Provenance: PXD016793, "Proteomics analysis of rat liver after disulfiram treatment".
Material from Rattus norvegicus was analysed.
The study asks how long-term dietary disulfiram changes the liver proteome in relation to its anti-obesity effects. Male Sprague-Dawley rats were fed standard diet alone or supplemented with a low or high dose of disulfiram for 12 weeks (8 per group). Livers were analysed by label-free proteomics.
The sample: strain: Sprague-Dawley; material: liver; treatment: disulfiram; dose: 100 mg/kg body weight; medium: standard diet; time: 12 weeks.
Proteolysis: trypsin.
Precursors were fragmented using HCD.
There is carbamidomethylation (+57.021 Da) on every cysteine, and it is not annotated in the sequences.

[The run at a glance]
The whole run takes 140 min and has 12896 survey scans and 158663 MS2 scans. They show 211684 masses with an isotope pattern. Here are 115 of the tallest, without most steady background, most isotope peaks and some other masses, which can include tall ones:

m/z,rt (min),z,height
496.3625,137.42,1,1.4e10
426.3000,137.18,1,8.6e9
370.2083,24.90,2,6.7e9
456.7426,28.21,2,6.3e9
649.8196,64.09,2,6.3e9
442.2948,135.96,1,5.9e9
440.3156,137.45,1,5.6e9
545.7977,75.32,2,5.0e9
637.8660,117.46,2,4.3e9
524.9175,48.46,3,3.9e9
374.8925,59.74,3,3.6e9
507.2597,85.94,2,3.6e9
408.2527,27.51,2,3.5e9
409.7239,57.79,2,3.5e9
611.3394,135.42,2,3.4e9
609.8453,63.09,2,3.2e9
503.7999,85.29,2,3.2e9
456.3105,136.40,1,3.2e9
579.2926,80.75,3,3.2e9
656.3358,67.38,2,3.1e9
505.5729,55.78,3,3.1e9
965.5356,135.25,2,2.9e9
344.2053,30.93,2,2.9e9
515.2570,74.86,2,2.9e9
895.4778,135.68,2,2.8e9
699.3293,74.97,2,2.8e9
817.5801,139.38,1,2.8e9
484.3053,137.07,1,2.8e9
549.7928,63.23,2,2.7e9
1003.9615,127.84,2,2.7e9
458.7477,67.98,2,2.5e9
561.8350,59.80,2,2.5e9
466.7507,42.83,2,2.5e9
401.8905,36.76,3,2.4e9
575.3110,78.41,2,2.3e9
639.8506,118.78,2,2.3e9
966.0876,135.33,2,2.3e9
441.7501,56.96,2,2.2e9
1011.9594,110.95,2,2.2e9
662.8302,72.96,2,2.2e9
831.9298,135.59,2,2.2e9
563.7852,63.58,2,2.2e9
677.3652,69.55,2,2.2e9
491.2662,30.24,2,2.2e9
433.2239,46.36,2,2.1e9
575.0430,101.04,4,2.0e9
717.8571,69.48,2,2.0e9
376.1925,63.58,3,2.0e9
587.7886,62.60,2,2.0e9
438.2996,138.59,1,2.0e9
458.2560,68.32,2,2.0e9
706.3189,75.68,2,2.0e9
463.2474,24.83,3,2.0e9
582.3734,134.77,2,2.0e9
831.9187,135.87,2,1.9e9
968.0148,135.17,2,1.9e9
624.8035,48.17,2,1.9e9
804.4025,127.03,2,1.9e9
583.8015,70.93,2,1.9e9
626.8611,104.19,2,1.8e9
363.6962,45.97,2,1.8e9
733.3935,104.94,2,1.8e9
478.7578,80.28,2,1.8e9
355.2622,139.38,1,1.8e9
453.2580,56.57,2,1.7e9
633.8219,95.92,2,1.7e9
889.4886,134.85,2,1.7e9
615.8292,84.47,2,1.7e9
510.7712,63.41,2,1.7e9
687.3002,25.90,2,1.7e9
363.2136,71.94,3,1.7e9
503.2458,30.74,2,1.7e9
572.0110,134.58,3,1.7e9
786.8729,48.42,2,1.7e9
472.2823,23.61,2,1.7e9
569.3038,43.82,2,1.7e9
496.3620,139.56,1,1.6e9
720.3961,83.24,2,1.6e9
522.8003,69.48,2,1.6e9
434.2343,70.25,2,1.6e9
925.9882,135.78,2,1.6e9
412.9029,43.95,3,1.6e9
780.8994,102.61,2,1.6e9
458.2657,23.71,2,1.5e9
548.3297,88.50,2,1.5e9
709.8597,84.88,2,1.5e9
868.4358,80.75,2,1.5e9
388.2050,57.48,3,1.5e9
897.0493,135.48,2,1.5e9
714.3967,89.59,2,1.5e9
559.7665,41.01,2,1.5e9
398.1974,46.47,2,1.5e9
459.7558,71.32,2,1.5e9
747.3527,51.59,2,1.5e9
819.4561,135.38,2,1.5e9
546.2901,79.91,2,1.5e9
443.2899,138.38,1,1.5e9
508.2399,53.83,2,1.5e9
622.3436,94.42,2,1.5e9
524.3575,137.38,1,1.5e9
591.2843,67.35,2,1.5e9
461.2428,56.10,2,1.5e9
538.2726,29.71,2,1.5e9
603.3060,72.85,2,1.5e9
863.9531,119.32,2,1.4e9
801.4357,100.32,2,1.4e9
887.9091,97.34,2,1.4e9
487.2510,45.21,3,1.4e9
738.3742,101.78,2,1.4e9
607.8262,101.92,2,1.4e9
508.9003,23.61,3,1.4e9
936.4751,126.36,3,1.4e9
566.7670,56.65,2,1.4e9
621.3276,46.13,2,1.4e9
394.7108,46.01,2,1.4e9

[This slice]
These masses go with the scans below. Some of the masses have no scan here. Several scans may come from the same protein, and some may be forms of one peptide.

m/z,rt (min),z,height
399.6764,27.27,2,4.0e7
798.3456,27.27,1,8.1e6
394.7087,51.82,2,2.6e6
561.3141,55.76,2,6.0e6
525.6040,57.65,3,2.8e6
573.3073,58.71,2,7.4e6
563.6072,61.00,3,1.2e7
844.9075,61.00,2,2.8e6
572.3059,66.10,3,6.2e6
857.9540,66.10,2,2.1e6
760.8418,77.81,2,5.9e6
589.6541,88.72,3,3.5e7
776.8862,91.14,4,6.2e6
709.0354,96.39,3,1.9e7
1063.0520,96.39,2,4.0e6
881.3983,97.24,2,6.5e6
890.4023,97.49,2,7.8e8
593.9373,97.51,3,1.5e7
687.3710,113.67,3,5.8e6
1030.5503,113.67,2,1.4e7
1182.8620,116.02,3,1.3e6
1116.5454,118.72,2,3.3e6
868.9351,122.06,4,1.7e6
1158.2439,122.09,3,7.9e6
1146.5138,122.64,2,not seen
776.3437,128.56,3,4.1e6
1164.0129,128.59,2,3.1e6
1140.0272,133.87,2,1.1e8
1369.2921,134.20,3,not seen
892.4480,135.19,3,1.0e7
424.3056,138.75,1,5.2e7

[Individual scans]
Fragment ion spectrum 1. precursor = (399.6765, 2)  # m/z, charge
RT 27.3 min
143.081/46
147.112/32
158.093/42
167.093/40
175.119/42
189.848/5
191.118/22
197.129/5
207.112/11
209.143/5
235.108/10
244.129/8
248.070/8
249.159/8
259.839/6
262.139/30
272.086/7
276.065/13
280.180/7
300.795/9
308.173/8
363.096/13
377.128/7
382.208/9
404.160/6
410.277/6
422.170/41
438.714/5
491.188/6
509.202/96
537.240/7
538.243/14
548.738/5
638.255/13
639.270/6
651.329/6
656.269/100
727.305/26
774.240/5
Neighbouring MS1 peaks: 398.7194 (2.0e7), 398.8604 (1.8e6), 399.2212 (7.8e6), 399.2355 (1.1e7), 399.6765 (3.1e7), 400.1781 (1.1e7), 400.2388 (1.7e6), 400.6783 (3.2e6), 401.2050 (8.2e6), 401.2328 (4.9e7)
Assignment: AAFSCDK
Match confidence: 99%
From: Glyceraldehyde-3-phosphate dehydrogenase (Gapdh, P04797)
Assignments: 143.081 (b2), 147.112 (y1), 207.112 (internal-FS-CO), 235.108 (internal-FS), 244.129 (y2-H2O), 248.070 (internal-SC), 262.139 (y2), 276.065 (internal-CD), 363.096 (internal-SCD), 404.160 (y3-H2O), 422.170 (y3), 491.188 (y4-H2O), 509.202 (y4), 638.255 (y5-H2O), 656.269 (y5), 727.305 (y6)

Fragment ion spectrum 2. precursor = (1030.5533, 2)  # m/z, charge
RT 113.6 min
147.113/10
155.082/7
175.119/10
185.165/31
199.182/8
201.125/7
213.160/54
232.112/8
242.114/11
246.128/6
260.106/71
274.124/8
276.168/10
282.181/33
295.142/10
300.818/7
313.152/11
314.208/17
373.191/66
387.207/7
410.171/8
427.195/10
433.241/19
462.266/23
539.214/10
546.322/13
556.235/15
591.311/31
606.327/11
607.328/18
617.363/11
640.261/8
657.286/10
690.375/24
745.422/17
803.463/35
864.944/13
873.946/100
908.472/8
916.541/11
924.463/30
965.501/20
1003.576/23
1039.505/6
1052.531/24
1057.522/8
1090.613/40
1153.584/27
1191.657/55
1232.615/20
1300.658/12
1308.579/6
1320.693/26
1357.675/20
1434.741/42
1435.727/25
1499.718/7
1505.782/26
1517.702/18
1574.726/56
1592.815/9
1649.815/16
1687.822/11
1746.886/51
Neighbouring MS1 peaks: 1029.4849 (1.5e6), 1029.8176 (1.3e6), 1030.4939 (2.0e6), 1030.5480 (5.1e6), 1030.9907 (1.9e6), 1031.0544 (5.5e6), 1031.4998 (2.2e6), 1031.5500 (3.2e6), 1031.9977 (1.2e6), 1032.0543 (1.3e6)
Assignment: LVTPGSANETSSILVESVTR
Match confidence: 90%
From: Filamin B (Flnb, A0A0G2JXT8)
Assignments: 155.082 (internal-PG), 175.119 (y1), 185.165 (a2), 201.125 (internal-VT), 213.160 (b2), 242.114 (internal-PGS), 276.168 (y2), 313.152 (internal-PGSA), 314.208 (b3), 427.195 (internal-PGSAN), 462.266 (y4), 556.235 (internal-PGSANE), 591.311 (y5), 690.375 (y6), 803.463 (y7), 864.944 (y17-H2O 2+), 873.946 (y17 2+), 916.541 (y8), 924.463 (y18 2+), 965.501 (y19-NH3 2+), 1003.576 (y9), 1039.505 (b11-H2O), 1057.522 (b11), 1090.613 (y10), 1191.657 (y11), 1320.693 (y12), 1434.741 (y13), 1505.782 (y14), 1592.815 (y15), 1649.815 (y16), 1746.886 (y17)
Further peaks fit a co-eluting peptide: VCLIGCGFTSGYGAAINTAK (2+), giving 147.113 (y1), 260.106 (b2), 373.191 (b3), 433.241 (y4), 546.322 (y5), 617.363 (y6), 745.422 (y8), 1052.531 (y11), 1153.584 (y12), 1300.658 (y13), 1357.675 (y14), 1517.702 (y15), 1574.726 (y16)

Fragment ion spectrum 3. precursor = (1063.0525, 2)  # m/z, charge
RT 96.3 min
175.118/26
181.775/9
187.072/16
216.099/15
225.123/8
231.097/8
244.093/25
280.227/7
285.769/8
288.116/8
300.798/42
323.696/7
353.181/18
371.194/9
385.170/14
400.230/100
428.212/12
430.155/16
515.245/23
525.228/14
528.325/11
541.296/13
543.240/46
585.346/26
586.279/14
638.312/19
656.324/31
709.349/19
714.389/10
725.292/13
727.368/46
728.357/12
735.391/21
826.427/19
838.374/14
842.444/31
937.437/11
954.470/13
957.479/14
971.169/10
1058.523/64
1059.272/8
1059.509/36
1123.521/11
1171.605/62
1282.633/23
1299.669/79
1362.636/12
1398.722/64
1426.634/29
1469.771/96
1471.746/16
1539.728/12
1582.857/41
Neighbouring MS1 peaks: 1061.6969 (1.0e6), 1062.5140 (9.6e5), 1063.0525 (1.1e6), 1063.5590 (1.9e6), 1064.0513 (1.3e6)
Assignment: DAGEGLLAVQITDQEGKPQR
Match confidence: 99%
From: Filamin B (Flnb, A0A0G2JXT8)
Assignments: 175.118 (y1), 187.072 (b2), 216.099 (a3), 244.093 (b3), 400.230 (y3), 430.155 (b5), 515.245 (a6), 525.228 (b6-H2O), 528.325 (y4), 543.240 (b6), 585.346 (y5), 638.312 (b7-H2O), 656.324 (b7), 709.349 (b8-H2O), 714.389 (y6), 727.368 (b8), 735.391 (y13 2+), 826.427 (b9), 842.444 (y7), 957.479 (y8), 1058.523 (y9), 1171.605 (y10), 1282.633 (y11-NH3), 1299.669 (y11), 1398.722 (y12), 1469.771 (y13), 1582.857 (y14)

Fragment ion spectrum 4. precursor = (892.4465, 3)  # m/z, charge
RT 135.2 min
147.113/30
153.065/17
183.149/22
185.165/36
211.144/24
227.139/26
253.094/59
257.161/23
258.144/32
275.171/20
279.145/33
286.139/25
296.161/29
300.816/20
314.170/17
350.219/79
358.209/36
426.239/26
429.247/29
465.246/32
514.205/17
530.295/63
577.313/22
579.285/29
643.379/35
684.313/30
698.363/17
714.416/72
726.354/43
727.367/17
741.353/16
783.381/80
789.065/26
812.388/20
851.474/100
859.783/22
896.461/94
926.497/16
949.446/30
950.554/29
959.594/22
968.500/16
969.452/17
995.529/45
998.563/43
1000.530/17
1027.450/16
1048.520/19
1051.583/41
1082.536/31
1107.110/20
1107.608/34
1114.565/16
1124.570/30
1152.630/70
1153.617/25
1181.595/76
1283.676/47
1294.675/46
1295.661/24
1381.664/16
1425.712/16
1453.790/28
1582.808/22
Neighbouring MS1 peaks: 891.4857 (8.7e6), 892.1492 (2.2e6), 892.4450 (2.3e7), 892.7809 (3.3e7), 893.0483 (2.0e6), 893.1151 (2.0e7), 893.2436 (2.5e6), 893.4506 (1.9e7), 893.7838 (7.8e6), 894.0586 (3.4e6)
Assignment: VIHDNFGIM(+15.99)EGLM(+15.99)TTVHAVTTTQK
Match confidence: 90%
From: a variant or close relative of Glyceraldehyde-3-phosphate dehydrogenase (Gapdh, P04797)
Assignments: 147.113 (y1), 185.165 (a2), 257.161 (y2-H2O), 258.144 (y2-NH3), 275.171 (y2), 350.219 (b3), 358.209 (y3-H2O), 465.246 (b4), 514.205 (internal-HDNF), 579.285 (b5), 698.363 (a6), 726.354 (b6), 783.381 (b7), 896.461 (b8)

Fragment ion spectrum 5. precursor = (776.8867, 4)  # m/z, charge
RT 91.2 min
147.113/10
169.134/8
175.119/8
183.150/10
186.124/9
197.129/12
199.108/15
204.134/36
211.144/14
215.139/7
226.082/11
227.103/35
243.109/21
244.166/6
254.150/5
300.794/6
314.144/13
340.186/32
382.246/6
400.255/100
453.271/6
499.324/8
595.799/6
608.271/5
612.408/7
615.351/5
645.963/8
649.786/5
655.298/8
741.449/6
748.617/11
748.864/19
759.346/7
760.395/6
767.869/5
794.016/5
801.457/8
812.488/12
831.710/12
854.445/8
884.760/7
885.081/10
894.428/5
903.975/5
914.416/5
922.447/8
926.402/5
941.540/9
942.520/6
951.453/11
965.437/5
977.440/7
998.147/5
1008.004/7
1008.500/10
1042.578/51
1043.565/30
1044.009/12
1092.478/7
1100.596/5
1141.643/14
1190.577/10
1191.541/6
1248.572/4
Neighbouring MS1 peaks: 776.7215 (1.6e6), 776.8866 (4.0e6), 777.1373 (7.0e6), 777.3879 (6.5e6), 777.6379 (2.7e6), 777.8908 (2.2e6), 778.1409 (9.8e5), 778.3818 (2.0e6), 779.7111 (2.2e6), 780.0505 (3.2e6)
Assignment: IPEINSSDM(+15.99)SAHVTSPSGHVTEAEIVPVGK
Match confidence: 99%
From: Filamin B (Flnb, A0A0G2JXT8)
Assignments: 147.113 (y1), 169.134 (internal-VP-CO), 183.150 (a2), 186.124 (y2-H2O), 197.129 (internal-VP), 199.108 (internal-PE-CO), 204.134 (y2), 211.144 (b2), 227.103 (internal-PE), 254.150 (internal-PVG), 340.186 (b3), 382.246 (y4-H2O), 400.255 (y4), 453.271 (b4), 499.324 (y5), 612.408 (y6), 649.786 (b12 2+), 655.298 (b19 3+), 741.449 (y7), 748.617 (y29 4+), 748.864 (y29 4+ M+1), 812.488 (y8), 831.710 (b24 3+), 854.445 (y17 2+), 884.760 (y26 3+), 903.975 (y18 2+), 922.447 (y27 3+), 1042.578 (y10), 1141.643 (y11)

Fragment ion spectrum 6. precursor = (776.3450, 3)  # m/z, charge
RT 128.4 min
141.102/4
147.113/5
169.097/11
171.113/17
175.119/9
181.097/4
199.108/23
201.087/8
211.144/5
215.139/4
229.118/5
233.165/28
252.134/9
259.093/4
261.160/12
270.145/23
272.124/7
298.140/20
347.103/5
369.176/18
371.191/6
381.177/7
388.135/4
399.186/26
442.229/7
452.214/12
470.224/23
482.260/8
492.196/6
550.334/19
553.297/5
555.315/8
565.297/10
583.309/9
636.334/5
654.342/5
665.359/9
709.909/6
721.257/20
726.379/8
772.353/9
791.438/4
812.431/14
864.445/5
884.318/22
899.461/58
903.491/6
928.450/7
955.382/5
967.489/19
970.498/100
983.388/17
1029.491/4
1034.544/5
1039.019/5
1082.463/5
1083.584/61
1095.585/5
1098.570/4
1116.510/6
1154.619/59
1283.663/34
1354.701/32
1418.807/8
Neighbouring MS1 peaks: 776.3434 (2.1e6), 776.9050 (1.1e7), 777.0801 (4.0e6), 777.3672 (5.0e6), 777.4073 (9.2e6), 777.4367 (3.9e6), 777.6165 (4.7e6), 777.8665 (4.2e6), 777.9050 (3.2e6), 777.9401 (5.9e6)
Assignment: WGDAGAEYVMESTGVFTTM(+15.99)EK at M+2
Match confidence: 65%
From: a variant or close relative of Glyceraldehyde-3-phosphate dehydrogenase (Gapdh, P04797), if the peptide is right
Assignments: 147.113 (y1), 772.353 (y6), 864.445 (y8-CH4SO), 928.450 (y8), 1029.491 (y9), 1116.510 (y10)

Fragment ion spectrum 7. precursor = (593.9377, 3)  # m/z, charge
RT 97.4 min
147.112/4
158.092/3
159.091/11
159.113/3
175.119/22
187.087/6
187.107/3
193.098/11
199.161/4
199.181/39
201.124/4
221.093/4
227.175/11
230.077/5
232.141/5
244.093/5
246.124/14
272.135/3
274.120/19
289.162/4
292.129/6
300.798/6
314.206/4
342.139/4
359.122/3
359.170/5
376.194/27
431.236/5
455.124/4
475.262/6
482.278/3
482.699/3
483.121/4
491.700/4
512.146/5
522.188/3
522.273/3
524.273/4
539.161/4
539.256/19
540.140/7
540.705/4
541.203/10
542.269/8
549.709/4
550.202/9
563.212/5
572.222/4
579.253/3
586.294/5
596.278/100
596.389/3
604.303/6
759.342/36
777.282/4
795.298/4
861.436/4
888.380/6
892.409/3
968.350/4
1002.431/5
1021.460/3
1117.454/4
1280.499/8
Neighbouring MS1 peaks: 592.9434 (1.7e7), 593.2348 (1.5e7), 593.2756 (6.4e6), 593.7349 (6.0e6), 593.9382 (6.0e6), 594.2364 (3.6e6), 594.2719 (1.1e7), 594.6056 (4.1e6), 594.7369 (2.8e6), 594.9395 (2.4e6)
Assignment: LISWYDNEYGYSNR
Match confidence: 99%
From: Glyceraldehyde-3-phosphate dehydrogenase (Gapdh, P04797)
Assignments: 158.092 (y1-NH3), 159.091 (imm W), 175.119 (y1), 193.098 (internal-YG-CO), 199.181 (a2), 201.124 (internal-IS), 221.093 (internal-YG), 227.175 (b2), 230.077 (internal-DN), 244.093 (internal-NE), 246.124 (internal-SW-CO), 272.135 (y2-NH3), 274.120 (internal-SW), 289.162 (y2), 314.206 (b3), 359.122 (internal-DNE), 359.170 (y3-NH3), 376.194 (y3), 482.278 (b4-H2O), 539.256 (y4), 579.253 (y5-NH3), 596.278 (y5), 759.342 (y6), 888.380 (y7), 1002.431 (y8), 1021.460 (b8), 1117.454 (y9)

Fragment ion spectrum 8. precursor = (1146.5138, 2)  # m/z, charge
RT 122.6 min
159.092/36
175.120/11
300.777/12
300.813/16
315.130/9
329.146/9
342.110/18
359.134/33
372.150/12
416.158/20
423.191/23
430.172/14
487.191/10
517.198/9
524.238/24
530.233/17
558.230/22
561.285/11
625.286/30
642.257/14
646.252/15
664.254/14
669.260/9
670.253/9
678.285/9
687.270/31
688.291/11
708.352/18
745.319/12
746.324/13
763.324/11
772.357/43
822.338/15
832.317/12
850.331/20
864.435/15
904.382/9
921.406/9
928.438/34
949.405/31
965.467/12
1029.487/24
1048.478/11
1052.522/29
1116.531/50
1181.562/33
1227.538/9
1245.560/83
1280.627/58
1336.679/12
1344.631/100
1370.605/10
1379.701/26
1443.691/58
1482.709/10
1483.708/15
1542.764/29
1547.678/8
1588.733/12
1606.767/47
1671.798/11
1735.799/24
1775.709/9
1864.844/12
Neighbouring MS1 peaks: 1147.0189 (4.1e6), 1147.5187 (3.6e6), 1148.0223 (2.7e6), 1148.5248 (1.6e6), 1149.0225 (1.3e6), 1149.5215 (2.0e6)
Assignment: WGDAGAEYVVESTGNFTTMEK
Match confidence: 90%
From: a variant or close relative of Glyceraldehyde-3-phosphate dehydrogenase (Gapdh, P04797)
Assignments: 159.092 (imm W), 359.134 (b3), 430.172 (b4), 487.191 (b5), 530.233 (a6), 558.230 (b6), 669.260 (b7-H2O), 687.270 (b7), 822.338 (a8), 832.317 (b8-H2O), 850.331 (b8), 921.406 (a9), 949.405 (b9), 1048.478 (b10), 1588.733 (y14-NH3)

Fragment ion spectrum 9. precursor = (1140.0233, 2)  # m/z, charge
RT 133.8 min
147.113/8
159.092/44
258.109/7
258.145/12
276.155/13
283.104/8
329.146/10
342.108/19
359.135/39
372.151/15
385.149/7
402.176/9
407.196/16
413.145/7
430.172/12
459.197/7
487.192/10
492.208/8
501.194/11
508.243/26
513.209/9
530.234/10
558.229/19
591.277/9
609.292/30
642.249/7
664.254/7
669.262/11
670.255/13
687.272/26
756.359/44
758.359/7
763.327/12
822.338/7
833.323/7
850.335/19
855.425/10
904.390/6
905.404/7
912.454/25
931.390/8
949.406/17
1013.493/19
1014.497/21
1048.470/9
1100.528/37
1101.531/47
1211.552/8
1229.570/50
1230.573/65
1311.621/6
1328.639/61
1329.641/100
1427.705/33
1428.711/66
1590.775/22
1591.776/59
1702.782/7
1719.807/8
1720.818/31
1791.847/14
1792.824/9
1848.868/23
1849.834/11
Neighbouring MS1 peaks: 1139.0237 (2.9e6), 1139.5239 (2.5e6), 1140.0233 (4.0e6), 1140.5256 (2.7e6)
Assignment: RGDAGAEYVMESTGVFTTMEK
Match confidence: 98%
From: a variant or close relative of Glyceraldehyde-3-phosphate dehydrogenase (Gapdh, P04797)
Assignments: 147.113 (y1), 258.109 (internal-GAE), 258.145 (y2-H2O), 276.155 (y2), 329.146 (internal-AGAE), 407.196 (y3), 508.243 (y4), 591.277 (y5-H2O), 609.292 (y5), 756.359 (y6), 855.425 (y7), 912.454 (y8), 1013.493 (y9), 1014.497 (y9 M+1), 1100.528 (y10), 1101.531 (y10 M+1), 1211.552 (y11-H2O), 1229.570 (y11), 1230.573 (y11 M+1)

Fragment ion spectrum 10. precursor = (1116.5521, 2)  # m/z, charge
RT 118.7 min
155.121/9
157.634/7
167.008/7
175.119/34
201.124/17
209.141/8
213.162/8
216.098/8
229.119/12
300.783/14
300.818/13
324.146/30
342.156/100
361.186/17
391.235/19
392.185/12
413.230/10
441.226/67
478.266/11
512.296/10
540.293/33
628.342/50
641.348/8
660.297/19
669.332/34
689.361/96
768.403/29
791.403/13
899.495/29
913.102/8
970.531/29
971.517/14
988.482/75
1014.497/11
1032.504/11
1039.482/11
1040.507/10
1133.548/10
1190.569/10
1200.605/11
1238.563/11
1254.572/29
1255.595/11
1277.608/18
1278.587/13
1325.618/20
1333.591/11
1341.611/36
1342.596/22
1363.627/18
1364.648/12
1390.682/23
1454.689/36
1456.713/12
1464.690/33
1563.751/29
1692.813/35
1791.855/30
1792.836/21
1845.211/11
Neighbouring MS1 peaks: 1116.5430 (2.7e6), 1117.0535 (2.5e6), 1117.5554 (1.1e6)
Assignment: GFHVVEVTYDDAPIPNSPFK
Match confidence: 99%
From: Filamin B (Flnb, A0A0G2JXT8)
Assignments: 201.124 (internal-VT), 324.146 (b3-H2O), 342.156 (b3), 391.235 (y3), 413.230 (a4), 441.226 (b4), 478.266 (y4), 512.296 (a5), 540.293 (b5), 669.332 (b6), 689.361 (y6), 768.403 (b7), 899.495 (y8), 970.531 (y9), 1014.497 (y18 2+), 1032.504 (b9), 1200.605 (y11), 1333.591 (b12), 1363.627 (y12), 1464.690 (y13), 1563.751 (y14), 1692.813 (y15), 1791.855 (y16)
Further peaks fit a co-eluting peptide: DLYANTVLSGGTTM(+15.99)YPGIADR (2+), giving 175.119 (y1), 229.119 (b2), 628.342 (y6), 791.403 (y7), 1039.482 (y9), 1254.572 (y12), 1341.611 (y13), 1454.689 (y14)

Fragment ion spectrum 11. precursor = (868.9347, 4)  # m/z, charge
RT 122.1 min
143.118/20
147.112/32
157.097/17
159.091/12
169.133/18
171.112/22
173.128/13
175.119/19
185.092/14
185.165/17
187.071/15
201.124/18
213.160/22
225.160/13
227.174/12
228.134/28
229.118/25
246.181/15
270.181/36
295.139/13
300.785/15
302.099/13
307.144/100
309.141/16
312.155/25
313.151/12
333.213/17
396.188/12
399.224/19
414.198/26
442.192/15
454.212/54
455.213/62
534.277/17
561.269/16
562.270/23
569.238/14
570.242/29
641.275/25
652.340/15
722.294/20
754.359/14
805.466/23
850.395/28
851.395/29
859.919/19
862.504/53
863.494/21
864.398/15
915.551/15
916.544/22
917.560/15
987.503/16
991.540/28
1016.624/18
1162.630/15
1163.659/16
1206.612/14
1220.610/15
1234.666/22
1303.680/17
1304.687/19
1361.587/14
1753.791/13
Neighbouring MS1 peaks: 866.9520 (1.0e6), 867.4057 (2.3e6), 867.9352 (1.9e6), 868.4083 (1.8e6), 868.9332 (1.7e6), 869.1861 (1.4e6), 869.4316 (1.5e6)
Assignment: GLVEPVDVVDNGDGTHTVTYTPSQEGPYIVSVK
Match confidence: 90%
From: Filamin B (Flnb, A0A0G2JXT8)
Assignments: 143.118 (a2), 147.112 (y1), 171.112 (b2), 246.181 (y2), 270.181 (b3), 333.213 (y3), 399.224 (b4), 652.340 (y12 2+), 862.504 (y8), 991.540 (y9), 1303.680 (y12), 1304.687 (y12 M+1)

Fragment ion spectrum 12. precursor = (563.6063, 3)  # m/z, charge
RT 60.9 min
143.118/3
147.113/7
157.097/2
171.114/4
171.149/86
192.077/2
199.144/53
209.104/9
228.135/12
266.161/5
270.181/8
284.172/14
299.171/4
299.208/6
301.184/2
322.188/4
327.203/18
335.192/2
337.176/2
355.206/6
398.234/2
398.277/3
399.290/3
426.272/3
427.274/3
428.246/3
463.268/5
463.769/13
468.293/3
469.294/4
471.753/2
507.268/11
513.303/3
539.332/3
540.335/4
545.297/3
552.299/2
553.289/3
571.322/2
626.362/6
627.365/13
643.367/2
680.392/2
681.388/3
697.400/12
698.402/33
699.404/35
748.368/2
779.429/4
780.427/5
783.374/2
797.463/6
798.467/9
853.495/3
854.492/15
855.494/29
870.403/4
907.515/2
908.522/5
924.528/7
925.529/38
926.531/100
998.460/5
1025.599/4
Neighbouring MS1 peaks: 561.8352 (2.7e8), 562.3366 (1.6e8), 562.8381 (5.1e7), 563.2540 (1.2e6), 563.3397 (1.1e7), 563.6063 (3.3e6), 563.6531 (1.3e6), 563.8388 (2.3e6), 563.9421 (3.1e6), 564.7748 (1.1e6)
Assignment: AHIANPSGASTECFVK
Match confidence: 90%
From: Filamin B (Flnb, A0A0G2JXT8)
Assignments: 147.113 (y1), 209.104 (b2), 322.188 (b3), 337.176 (b7-H2O 2+), 507.268 (b5), 748.368 (b8), 783.374 (y6), 870.403 (y7), 998.460 (y9)

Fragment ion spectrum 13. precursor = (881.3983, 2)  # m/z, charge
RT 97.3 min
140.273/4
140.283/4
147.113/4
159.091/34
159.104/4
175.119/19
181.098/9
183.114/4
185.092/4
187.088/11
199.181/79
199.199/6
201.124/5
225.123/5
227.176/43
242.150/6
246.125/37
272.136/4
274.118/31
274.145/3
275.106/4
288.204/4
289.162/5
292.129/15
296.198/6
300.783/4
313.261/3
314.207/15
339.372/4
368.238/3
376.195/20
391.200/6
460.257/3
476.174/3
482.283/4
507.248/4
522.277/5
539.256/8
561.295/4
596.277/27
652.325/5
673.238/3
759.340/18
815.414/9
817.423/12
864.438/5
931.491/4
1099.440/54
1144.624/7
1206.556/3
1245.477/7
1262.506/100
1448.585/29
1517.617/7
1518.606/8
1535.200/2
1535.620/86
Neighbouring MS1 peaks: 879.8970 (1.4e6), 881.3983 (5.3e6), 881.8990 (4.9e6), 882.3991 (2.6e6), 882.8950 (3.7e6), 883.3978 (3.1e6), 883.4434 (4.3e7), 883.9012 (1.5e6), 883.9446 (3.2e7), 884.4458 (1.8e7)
Against scan 7, this peptide measures about 18.01 Da lighter. Recurring here: that scan's b2, b3, y1, y2, y3, y4, y5 and y6. Moved by the same mass: that scan's y9 to 1099.440.
Assignment: LISWYD(-18.01)NEYGYSNR
Match confidence: 65%
Could also be: LISWYDNE(-18.01)YGYSNR - 20%
The doubt is over which residue is modified.
From: Glyceraldehyde-3-phosphate dehydrogenase (Gapdh, P04797)
Assignments (first sequence): 159.091 (imm W), 175.119 (y1), 183.114 (internal-IS-H2O), 199.181 (a2), 201.124 (internal-IS), 227.176 (b2), 246.125 (internal-SW-CO), 272.136 (y2-NH3), 274.118 (internal-SW), 289.162 (y2), 296.198 (b3-H2O), 314.207 (b3), 376.195 (y3), 482.283 (b4-H2O), 539.256 (y4), 596.277 (y5), 759.340 (y6), 1099.440 (y9), 1245.477 (y10-NH3), 1262.506 (y10), 1448.585 (y11), 1517.617 (y12-H2O), 1518.606 (y12-NH3), 1535.620 (y12)

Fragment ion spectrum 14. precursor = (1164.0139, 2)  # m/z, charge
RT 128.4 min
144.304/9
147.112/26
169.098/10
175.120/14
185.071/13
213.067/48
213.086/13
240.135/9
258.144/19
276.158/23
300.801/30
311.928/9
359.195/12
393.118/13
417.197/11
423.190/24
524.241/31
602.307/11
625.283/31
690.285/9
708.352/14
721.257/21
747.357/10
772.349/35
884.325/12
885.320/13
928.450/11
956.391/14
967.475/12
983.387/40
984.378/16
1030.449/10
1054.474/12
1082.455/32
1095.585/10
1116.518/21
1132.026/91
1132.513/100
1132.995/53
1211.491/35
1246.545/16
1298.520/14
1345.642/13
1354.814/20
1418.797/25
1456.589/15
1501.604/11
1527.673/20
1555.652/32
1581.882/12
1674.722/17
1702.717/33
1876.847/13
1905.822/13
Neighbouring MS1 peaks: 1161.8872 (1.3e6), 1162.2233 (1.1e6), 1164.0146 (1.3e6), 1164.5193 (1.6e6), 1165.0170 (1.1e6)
Assignment: RGDAGAEYVM(+31.99)ESTGVFTTM(+15.99)EK
Match confidence: 65%
Could also be: RGDAGAEYM(+31.99)VESTGVFTTM(+15.99)EK - 5%
These differ by one swap of neighbours.
From: a variant or close relative of Glyceraldehyde-3-phosphate dehydrogenase (Gapdh, P04797), if the peptide is right
Assignments (first sequence): 147.112 (y1), 258.144 (y2-H2O), 276.158 (y2), 423.190 (y3), 524.241 (y4), 625.283 (y5), 708.352 (y6-CH4SO), 772.349 (y6), 928.450 (y8), 1082.455 (b10), 1116.518 (y10), 1211.491 (b11), 1298.520 (b12), 1456.589 (b14), 1527.673 (a15), 1555.652 (b15), 1702.717 (b16)

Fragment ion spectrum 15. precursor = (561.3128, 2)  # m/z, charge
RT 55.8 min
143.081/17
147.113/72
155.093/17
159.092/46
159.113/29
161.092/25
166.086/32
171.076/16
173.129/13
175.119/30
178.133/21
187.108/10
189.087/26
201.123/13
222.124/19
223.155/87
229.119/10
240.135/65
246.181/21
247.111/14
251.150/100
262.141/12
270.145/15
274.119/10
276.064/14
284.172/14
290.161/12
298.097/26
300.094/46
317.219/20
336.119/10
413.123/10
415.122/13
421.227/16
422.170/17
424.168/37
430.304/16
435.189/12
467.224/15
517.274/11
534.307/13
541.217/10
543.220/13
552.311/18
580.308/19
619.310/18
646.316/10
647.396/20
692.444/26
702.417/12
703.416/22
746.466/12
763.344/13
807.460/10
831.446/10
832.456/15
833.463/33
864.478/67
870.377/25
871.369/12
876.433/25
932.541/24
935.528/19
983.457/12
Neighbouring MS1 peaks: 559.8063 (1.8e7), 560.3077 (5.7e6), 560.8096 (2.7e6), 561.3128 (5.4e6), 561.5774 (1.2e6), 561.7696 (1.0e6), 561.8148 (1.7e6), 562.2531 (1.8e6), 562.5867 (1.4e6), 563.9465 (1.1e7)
Assignment: EKGDYVLAVK
Match confidence: 99%
From: Filamin B (Flnb, A0A0G2JXT8)
Assignments: 147.113 (y1), 240.135 (b2-H2O), 246.181 (y2), 317.219 (y3), 336.119 (internal-GDY), 430.304 (y4), 435.189 (internal-GDYV), 552.311 (precursor-H2O 2+), 692.444 (y6), 807.460 (y7), 864.478 (y8), 876.433 (b8)

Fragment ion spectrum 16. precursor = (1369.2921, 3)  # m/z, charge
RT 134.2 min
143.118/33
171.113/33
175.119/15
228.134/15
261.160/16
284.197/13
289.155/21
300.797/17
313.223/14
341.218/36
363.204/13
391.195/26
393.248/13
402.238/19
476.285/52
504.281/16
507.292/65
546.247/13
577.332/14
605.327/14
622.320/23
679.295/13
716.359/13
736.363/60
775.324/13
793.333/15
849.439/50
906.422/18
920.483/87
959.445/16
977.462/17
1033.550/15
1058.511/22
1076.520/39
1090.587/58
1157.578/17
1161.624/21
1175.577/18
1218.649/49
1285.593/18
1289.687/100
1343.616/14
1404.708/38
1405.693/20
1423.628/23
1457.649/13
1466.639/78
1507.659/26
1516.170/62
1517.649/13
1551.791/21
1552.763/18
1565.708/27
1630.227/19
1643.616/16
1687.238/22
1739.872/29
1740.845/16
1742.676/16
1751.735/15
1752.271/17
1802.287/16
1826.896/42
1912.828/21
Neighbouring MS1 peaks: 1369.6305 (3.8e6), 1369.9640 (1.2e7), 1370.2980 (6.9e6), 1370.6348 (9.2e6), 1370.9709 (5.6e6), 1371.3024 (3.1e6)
Assignment: GILGYTEDQVVSCDFNSNSYSSTFDAGASIALNDNFVK
Match confidence: 90%
From: a variant or close relative of Glyceraldehyde-3-phosphate dehydrogenase (Gapdh, P04797)
Assignments: 143.118 (a2), 171.113 (b2), 284.197 (b3), 313.223 (a4), 341.218 (b4), 393.248 (y3), 476.285 (a5), 504.281 (b5), 507.292 (y4), 577.332 (a6), 605.327 (b6), 622.320 (y5), 716.359 (b7-H2O), 736.363 (y6), 849.439 (y7), 920.483 (y8), 959.445 (b9-H2O), 977.462 (b9), 1058.511 (b10-H2O), 1076.520 (b10), 1157.578 (b11-H2O), 1175.577 (b11)

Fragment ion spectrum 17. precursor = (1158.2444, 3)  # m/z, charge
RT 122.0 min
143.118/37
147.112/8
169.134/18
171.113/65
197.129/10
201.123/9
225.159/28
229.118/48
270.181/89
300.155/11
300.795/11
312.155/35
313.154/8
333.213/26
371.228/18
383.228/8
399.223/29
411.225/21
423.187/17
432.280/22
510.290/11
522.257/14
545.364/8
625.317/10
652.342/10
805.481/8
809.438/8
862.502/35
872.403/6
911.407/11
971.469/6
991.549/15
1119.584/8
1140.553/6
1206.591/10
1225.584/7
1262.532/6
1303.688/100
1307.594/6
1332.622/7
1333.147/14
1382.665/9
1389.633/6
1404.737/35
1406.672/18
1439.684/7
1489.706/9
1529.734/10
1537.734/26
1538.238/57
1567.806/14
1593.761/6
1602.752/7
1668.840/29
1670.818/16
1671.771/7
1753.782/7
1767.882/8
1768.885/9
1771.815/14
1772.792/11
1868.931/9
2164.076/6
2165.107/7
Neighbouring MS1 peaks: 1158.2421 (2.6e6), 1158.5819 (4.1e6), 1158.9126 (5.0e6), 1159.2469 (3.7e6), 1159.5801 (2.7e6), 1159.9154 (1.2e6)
Same neutral mass as scan 11, at another charge and at about the same time. The peaks in common include scan 11's b3, b4, y1, y3, y8, y9, y12 and y12 2+.
Assignment: GLVEPVDVVDNGDGTHTVTYTPSQEGPYIVSVK
Match confidence: 99%
From: Filamin B (Flnb, A0A0G2JXT8)
Assignments: 143.118 (a2), 147.112 (y1), 169.134 (internal-PV-CO), 171.113 (b2), 197.129 (internal-PV), 201.123 (internal-TV), 229.118 (internal-VE), 270.181 (b3), 312.155 (internal-PVD), 333.213 (y3), 371.228 (a4), 399.223 (b4), 411.225 (internal-PVDV), 432.280 (y4), 510.290 (internal-PVDVV), 545.364 (y5), 625.317 (internal-PVDVVD), 652.342 (y12 2+), 805.481 (y7), 809.438 (b8), 862.502 (y8), 991.549 (y9), 1225.584 (y23 2+), 1303.688 (y12), 1332.622 (y25 2+), 1404.737 (y13), 1439.684 (y27 2+), 1537.734 (y29 2+), 1538.238 (y29 2+ M+1), 1567.806 (y14), 1593.761 (y30-NH3 2+), 1668.840 (y15), 2164.076 (y20)

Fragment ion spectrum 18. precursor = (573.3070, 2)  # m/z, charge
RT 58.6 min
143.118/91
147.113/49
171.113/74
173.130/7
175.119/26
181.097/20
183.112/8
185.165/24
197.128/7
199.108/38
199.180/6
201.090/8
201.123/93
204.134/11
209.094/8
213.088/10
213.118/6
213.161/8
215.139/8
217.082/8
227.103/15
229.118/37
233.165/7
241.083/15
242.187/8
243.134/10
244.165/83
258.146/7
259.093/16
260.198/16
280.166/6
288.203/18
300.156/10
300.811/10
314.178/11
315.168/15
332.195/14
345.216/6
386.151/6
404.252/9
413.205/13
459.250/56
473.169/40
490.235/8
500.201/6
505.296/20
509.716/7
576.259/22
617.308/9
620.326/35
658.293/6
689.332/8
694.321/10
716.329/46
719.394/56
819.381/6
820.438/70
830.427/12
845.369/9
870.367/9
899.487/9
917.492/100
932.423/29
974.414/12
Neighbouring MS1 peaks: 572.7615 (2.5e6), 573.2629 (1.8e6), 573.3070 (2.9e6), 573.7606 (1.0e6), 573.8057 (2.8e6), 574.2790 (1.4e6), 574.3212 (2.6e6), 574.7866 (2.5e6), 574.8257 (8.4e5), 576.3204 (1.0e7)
Assignment: VEPTVDTSGIK
Match confidence: 99%
From: Filamin B (Flnb, A0A0G2JXT8)
Assignments: 147.113 (y1), 201.123 (a2), 229.118 (b2), 242.187 (y2-H2O), 258.146 (internal-SGI), 260.198 (y2), 404.252 (y4), 413.205 (internal-PTVD), 459.250 (y9 2+), 505.296 (y5), 620.326 (y6), 719.394 (y7), 820.438 (y8), 899.487 (y9-H2O), 917.492 (y9)

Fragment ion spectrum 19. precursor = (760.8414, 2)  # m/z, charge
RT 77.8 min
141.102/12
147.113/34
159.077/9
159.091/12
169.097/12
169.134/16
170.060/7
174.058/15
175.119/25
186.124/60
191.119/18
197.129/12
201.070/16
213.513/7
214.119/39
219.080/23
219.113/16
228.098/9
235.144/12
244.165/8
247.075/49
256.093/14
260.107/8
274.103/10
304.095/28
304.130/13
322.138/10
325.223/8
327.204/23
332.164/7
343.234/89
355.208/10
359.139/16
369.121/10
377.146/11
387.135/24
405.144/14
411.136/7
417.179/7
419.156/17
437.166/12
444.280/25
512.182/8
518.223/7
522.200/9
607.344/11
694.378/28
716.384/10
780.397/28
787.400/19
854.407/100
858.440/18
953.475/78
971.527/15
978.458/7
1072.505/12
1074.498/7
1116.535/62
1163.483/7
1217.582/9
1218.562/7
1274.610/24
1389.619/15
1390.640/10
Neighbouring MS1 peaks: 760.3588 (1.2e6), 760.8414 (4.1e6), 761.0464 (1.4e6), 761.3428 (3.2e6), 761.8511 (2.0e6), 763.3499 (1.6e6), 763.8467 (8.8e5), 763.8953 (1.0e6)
Assignment: MDGTYVCSYTPVK
Match confidence: 99%
From: Filamin B (Flnb, A0A0G2JXT8)
Assignments: 147.113 (y1), 159.077 (internal-GT), 169.134 (internal-PV-CO), 197.129 (internal-PV), 219.080 (a2), 247.075 (b2), 256.093 (internal-DGT-H2O), 260.107 (internal-VC), 274.103 (internal-DGT), 304.095 (b3), 304.130 (internal-GTY-H2O), 322.138 (internal-GTY), 325.223 (y3-H2O), 343.234 (y3), 377.146 (a4), 387.135 (b4-H2O), 405.144 (b4), 411.136 (internal-CSY), 437.166 (internal-DGTY), 444.280 (y4), 512.182 (internal-CSYT), 607.344 (y5), 694.378 (y6), 854.407 (y7), 953.475 (y8), 1116.535 (y9), 1217.582 (y10), 1274.610 (y11), 1389.619 (y12)

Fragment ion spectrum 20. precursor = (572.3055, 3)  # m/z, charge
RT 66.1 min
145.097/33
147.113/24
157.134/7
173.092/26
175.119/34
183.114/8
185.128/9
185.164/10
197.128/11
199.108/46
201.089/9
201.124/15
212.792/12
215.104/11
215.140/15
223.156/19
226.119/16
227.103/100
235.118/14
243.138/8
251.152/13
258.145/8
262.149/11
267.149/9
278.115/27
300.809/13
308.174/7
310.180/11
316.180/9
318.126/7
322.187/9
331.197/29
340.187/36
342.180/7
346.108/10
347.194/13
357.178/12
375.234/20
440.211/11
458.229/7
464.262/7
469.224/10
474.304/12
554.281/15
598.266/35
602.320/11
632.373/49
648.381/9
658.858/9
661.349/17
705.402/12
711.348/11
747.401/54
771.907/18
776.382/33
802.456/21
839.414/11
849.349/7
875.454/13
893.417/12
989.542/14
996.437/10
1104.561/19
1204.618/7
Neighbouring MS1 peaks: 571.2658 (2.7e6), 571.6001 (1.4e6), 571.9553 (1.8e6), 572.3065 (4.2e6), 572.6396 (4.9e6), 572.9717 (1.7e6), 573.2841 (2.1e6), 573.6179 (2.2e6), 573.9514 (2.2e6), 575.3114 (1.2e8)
Assignment: ATPEIVDNKDGTVTVR
Match confidence: 99%
From: Filamin B (Flnb, A0A0G2JXT8)
Assignments: 145.097 (a2), 173.092 (b2), 175.119 (y1), 258.145 (internal-GTV), 308.174 (y6-NH3 2+), 340.187 (internal-PEI), 375.234 (y3), 474.304 (y4), 554.281 (internal-PEIVD), 602.320 (y11 2+), 632.373 (y6), 658.858 (y12 2+), 747.401 (y7), 771.907 (y14 2+), 989.542 (y9), 1104.561 (y10)

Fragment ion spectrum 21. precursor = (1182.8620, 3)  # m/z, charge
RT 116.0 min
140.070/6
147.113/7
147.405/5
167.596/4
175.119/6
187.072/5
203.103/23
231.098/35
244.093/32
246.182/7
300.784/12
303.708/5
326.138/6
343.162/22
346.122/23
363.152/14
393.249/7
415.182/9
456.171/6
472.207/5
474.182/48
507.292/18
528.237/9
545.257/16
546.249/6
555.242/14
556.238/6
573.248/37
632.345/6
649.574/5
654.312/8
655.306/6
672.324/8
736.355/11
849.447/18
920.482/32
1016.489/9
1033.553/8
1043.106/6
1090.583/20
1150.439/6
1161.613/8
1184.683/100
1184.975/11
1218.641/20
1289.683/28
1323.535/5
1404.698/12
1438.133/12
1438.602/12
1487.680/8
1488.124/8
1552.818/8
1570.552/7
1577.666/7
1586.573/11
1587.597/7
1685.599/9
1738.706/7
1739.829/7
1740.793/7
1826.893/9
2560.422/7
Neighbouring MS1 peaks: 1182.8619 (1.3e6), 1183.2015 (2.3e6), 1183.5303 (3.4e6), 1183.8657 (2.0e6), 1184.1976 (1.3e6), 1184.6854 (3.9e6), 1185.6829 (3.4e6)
Assignment: TEDQVVSCDFNSNSHSSTFDAGAGIALNDNFVK
Match confidence: 99%
From: Glyceraldehyde-3-phosphate dehydrogenase (Gapdh, P04797)
Assignments: 147.113 (y1), 187.072 (internal-DA), 203.103 (a2), 231.098 (b2), 244.093 (internal-DQ), 246.182 (y2), 343.162 (internal-DQV), 346.122 (b3), 393.249 (y3), 456.171 (b4-H2O), 472.207 (internal-EDQV), 474.182 (b4), 507.292 (y4), 545.257 (a5), 555.242 (b5-H2O), 573.248 (b5), 654.312 (b6-H2O), 655.306 (b6-NH3), 672.324 (b6), 736.355 (y6), 849.447 (y7), 920.482 (y8), 1033.553 (y9), 1090.583 (y10), 1161.613 (y11), 1184.975 (b22-NH3 2+), 1218.641 (y12), 1289.683 (y13), 1404.698 (y14), 1438.133 (y27 2+), 1487.680 (y28 2+), 1577.666 (b30 2+), 1739.829 (y17), 1826.893 (y18)

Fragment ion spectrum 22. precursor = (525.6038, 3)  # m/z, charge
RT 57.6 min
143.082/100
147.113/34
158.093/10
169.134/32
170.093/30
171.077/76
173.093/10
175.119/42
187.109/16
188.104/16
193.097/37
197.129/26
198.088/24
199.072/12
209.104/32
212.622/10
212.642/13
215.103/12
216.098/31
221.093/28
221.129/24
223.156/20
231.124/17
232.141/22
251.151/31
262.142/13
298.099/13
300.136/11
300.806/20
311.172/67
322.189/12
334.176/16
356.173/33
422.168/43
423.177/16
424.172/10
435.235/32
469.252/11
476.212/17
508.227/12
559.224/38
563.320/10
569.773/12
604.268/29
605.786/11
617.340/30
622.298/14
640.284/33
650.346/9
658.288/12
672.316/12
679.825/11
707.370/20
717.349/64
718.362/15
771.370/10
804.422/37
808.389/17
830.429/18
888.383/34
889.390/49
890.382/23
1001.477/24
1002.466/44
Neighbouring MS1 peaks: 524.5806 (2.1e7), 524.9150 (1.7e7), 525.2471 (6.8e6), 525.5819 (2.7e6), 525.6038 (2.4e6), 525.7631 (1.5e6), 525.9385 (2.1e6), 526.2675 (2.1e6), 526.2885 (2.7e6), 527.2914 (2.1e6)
Assignment: YNDKHIPGSPFTAK
Match confidence: 90%
From: Filamin B (Flnb, A0A0G2JXT8)
Assignments: 147.113 (y1), 563.320 (y5), 640.284 (b5-H2O), 650.346 (y6), 658.288 (b5), 707.370 (y7), 771.370 (b6), 804.422 (y8)
Further peaks fit a co-eluting peptide: GYILQEDGR (2+), giving 175.119 (y1), 221.093 (b2), 232.141 (y2), 334.176 (b3), 604.268 (y5), 717.349 (y6), 830.429 (y7)

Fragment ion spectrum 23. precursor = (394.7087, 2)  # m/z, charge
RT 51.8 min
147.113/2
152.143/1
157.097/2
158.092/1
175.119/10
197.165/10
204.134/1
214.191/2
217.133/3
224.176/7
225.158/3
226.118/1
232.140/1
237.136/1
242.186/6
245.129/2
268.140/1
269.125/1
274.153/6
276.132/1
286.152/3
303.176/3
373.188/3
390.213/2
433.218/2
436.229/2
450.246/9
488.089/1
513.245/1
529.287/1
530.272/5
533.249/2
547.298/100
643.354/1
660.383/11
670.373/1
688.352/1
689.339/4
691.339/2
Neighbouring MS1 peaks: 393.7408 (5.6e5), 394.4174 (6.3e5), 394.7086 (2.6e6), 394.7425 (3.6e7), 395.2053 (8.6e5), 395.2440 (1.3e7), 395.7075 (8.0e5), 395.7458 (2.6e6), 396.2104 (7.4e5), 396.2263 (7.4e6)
Assignment: VGVN(-17.03)GFGR
Match confidence: 40%
From: Glyceraldehyde-3-phosphate dehydrogenase (Gapdh, P04797), if the peptide is right
Assignments: 157.097 (b2), 158.092 (y1-NH3), 175.119 (y1), 232.140 (y2), 436.229 (y4), 533.249 (y5), 689.339 (y7)

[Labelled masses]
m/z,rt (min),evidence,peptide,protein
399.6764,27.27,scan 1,AAFSCDK,Gapdh
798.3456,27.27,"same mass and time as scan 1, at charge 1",AAFSCDK,Gapdh
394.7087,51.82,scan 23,VGVN(-17.03)GFGR (only a guess),"Gapdh, if the peptide is right"
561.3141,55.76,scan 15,EKGDYVLAVK,Flnb
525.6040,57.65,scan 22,YNDKHIPGSPFTAK,Flnb
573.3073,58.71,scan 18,VEPTVDTSGIK,Flnb
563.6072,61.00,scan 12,AHIANPSGASTECFVK,Flnb
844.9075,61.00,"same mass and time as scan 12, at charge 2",AHIANPSGASTECFVK,Flnb
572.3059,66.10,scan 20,ATPEIVDNKDGTVTVR,Flnb
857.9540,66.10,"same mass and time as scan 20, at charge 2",ATPEIVDNKDGTVTVR,Flnb
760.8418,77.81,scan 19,MDGTYVCSYTPVK,Flnb
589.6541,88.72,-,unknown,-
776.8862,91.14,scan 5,IPEINSSDM(+15.99)SAHVTSPSGHVTEAEIVPVGK,Flnb
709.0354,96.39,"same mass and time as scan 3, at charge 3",DAGEGLLAVQITDQEGKPQR,Flnb
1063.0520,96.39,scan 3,DAGEGLLAVQITDQEGKPQR,Flnb
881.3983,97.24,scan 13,LISWYD(-18.01)NEYGYSNR (site uncertain),Gapdh
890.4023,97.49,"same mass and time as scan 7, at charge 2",LISWYDNEYGYSNR,Gapdh
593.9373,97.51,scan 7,LISWYDNEYGYSNR,Gapdh
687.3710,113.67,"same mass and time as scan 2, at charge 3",LVTPGSANETSSILVESVTR,Flnb
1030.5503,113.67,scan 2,LVTPGSANETSSILVESVTR,Flnb
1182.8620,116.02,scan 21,TEDQVVSCDFNSNSHSSTFDAGAGIALNDNFVK,Gapdh
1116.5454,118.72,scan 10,GFHVVEVTYDDAPIPNSPFK,Flnb
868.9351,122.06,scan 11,GLVEPVDVVDNGDGTHTVTYTPSQEGPYIVSVK,Flnb
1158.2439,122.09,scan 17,GLVEPVDVVDNGDGTHTVTYTPSQEGPYIVSVK,Flnb
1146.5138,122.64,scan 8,WGDAGAEYVVESTGNFTTMEK,a variant or close relative of Gapdh
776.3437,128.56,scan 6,WGDAGAEYVMESTGVFTTM(+15.99)EK at M+2 (uncertain),"a variant or close relative of Gapdh, if the peptide is right"
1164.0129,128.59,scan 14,RGDAGAEYVM(+31.99)ESTGVFTTM(+15.99)EK (uncertain),"a variant or close relative of Gapdh, if the peptide is right"
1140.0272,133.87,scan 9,RGDAGAEYVMESTGVFTTMEK,a variant or close relative of Gapdh
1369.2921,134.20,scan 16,GILGYTEDQVVSCDFNSNSYSSTFDAGASIALNDNFVK,a variant or close relative of Gapdh
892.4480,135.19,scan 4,VIHDNFGIM(+15.99)EGLM(+15.99)TTVHAVTTTQK,a variant or close relative of Gapdh
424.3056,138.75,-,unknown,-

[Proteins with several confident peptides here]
- Scans 1, 4, 7, 8, 9, 13, 16 and 21: 7 peptides of Glyceraldehyde-3-phosphate dehydrogenase (Gapdh, P04797) or of its close relatives. Scans 6, 14 and 23 may belong here too.
- Scans 2, 3, 5, 10, 11, 12, 15, 17, 18, 19, 20 and 22: 11 peptides of Filamin B (Flnb, A0A0G2JXT8). These scans cover residues 700-712, 1222-1232, 1268-1283, 1300-1319, 1464-1496, 1546-1565, 1772-1787, 1894-1907, 2121-2150, 2476-2495 and 2577-2586 of its 2602 residues.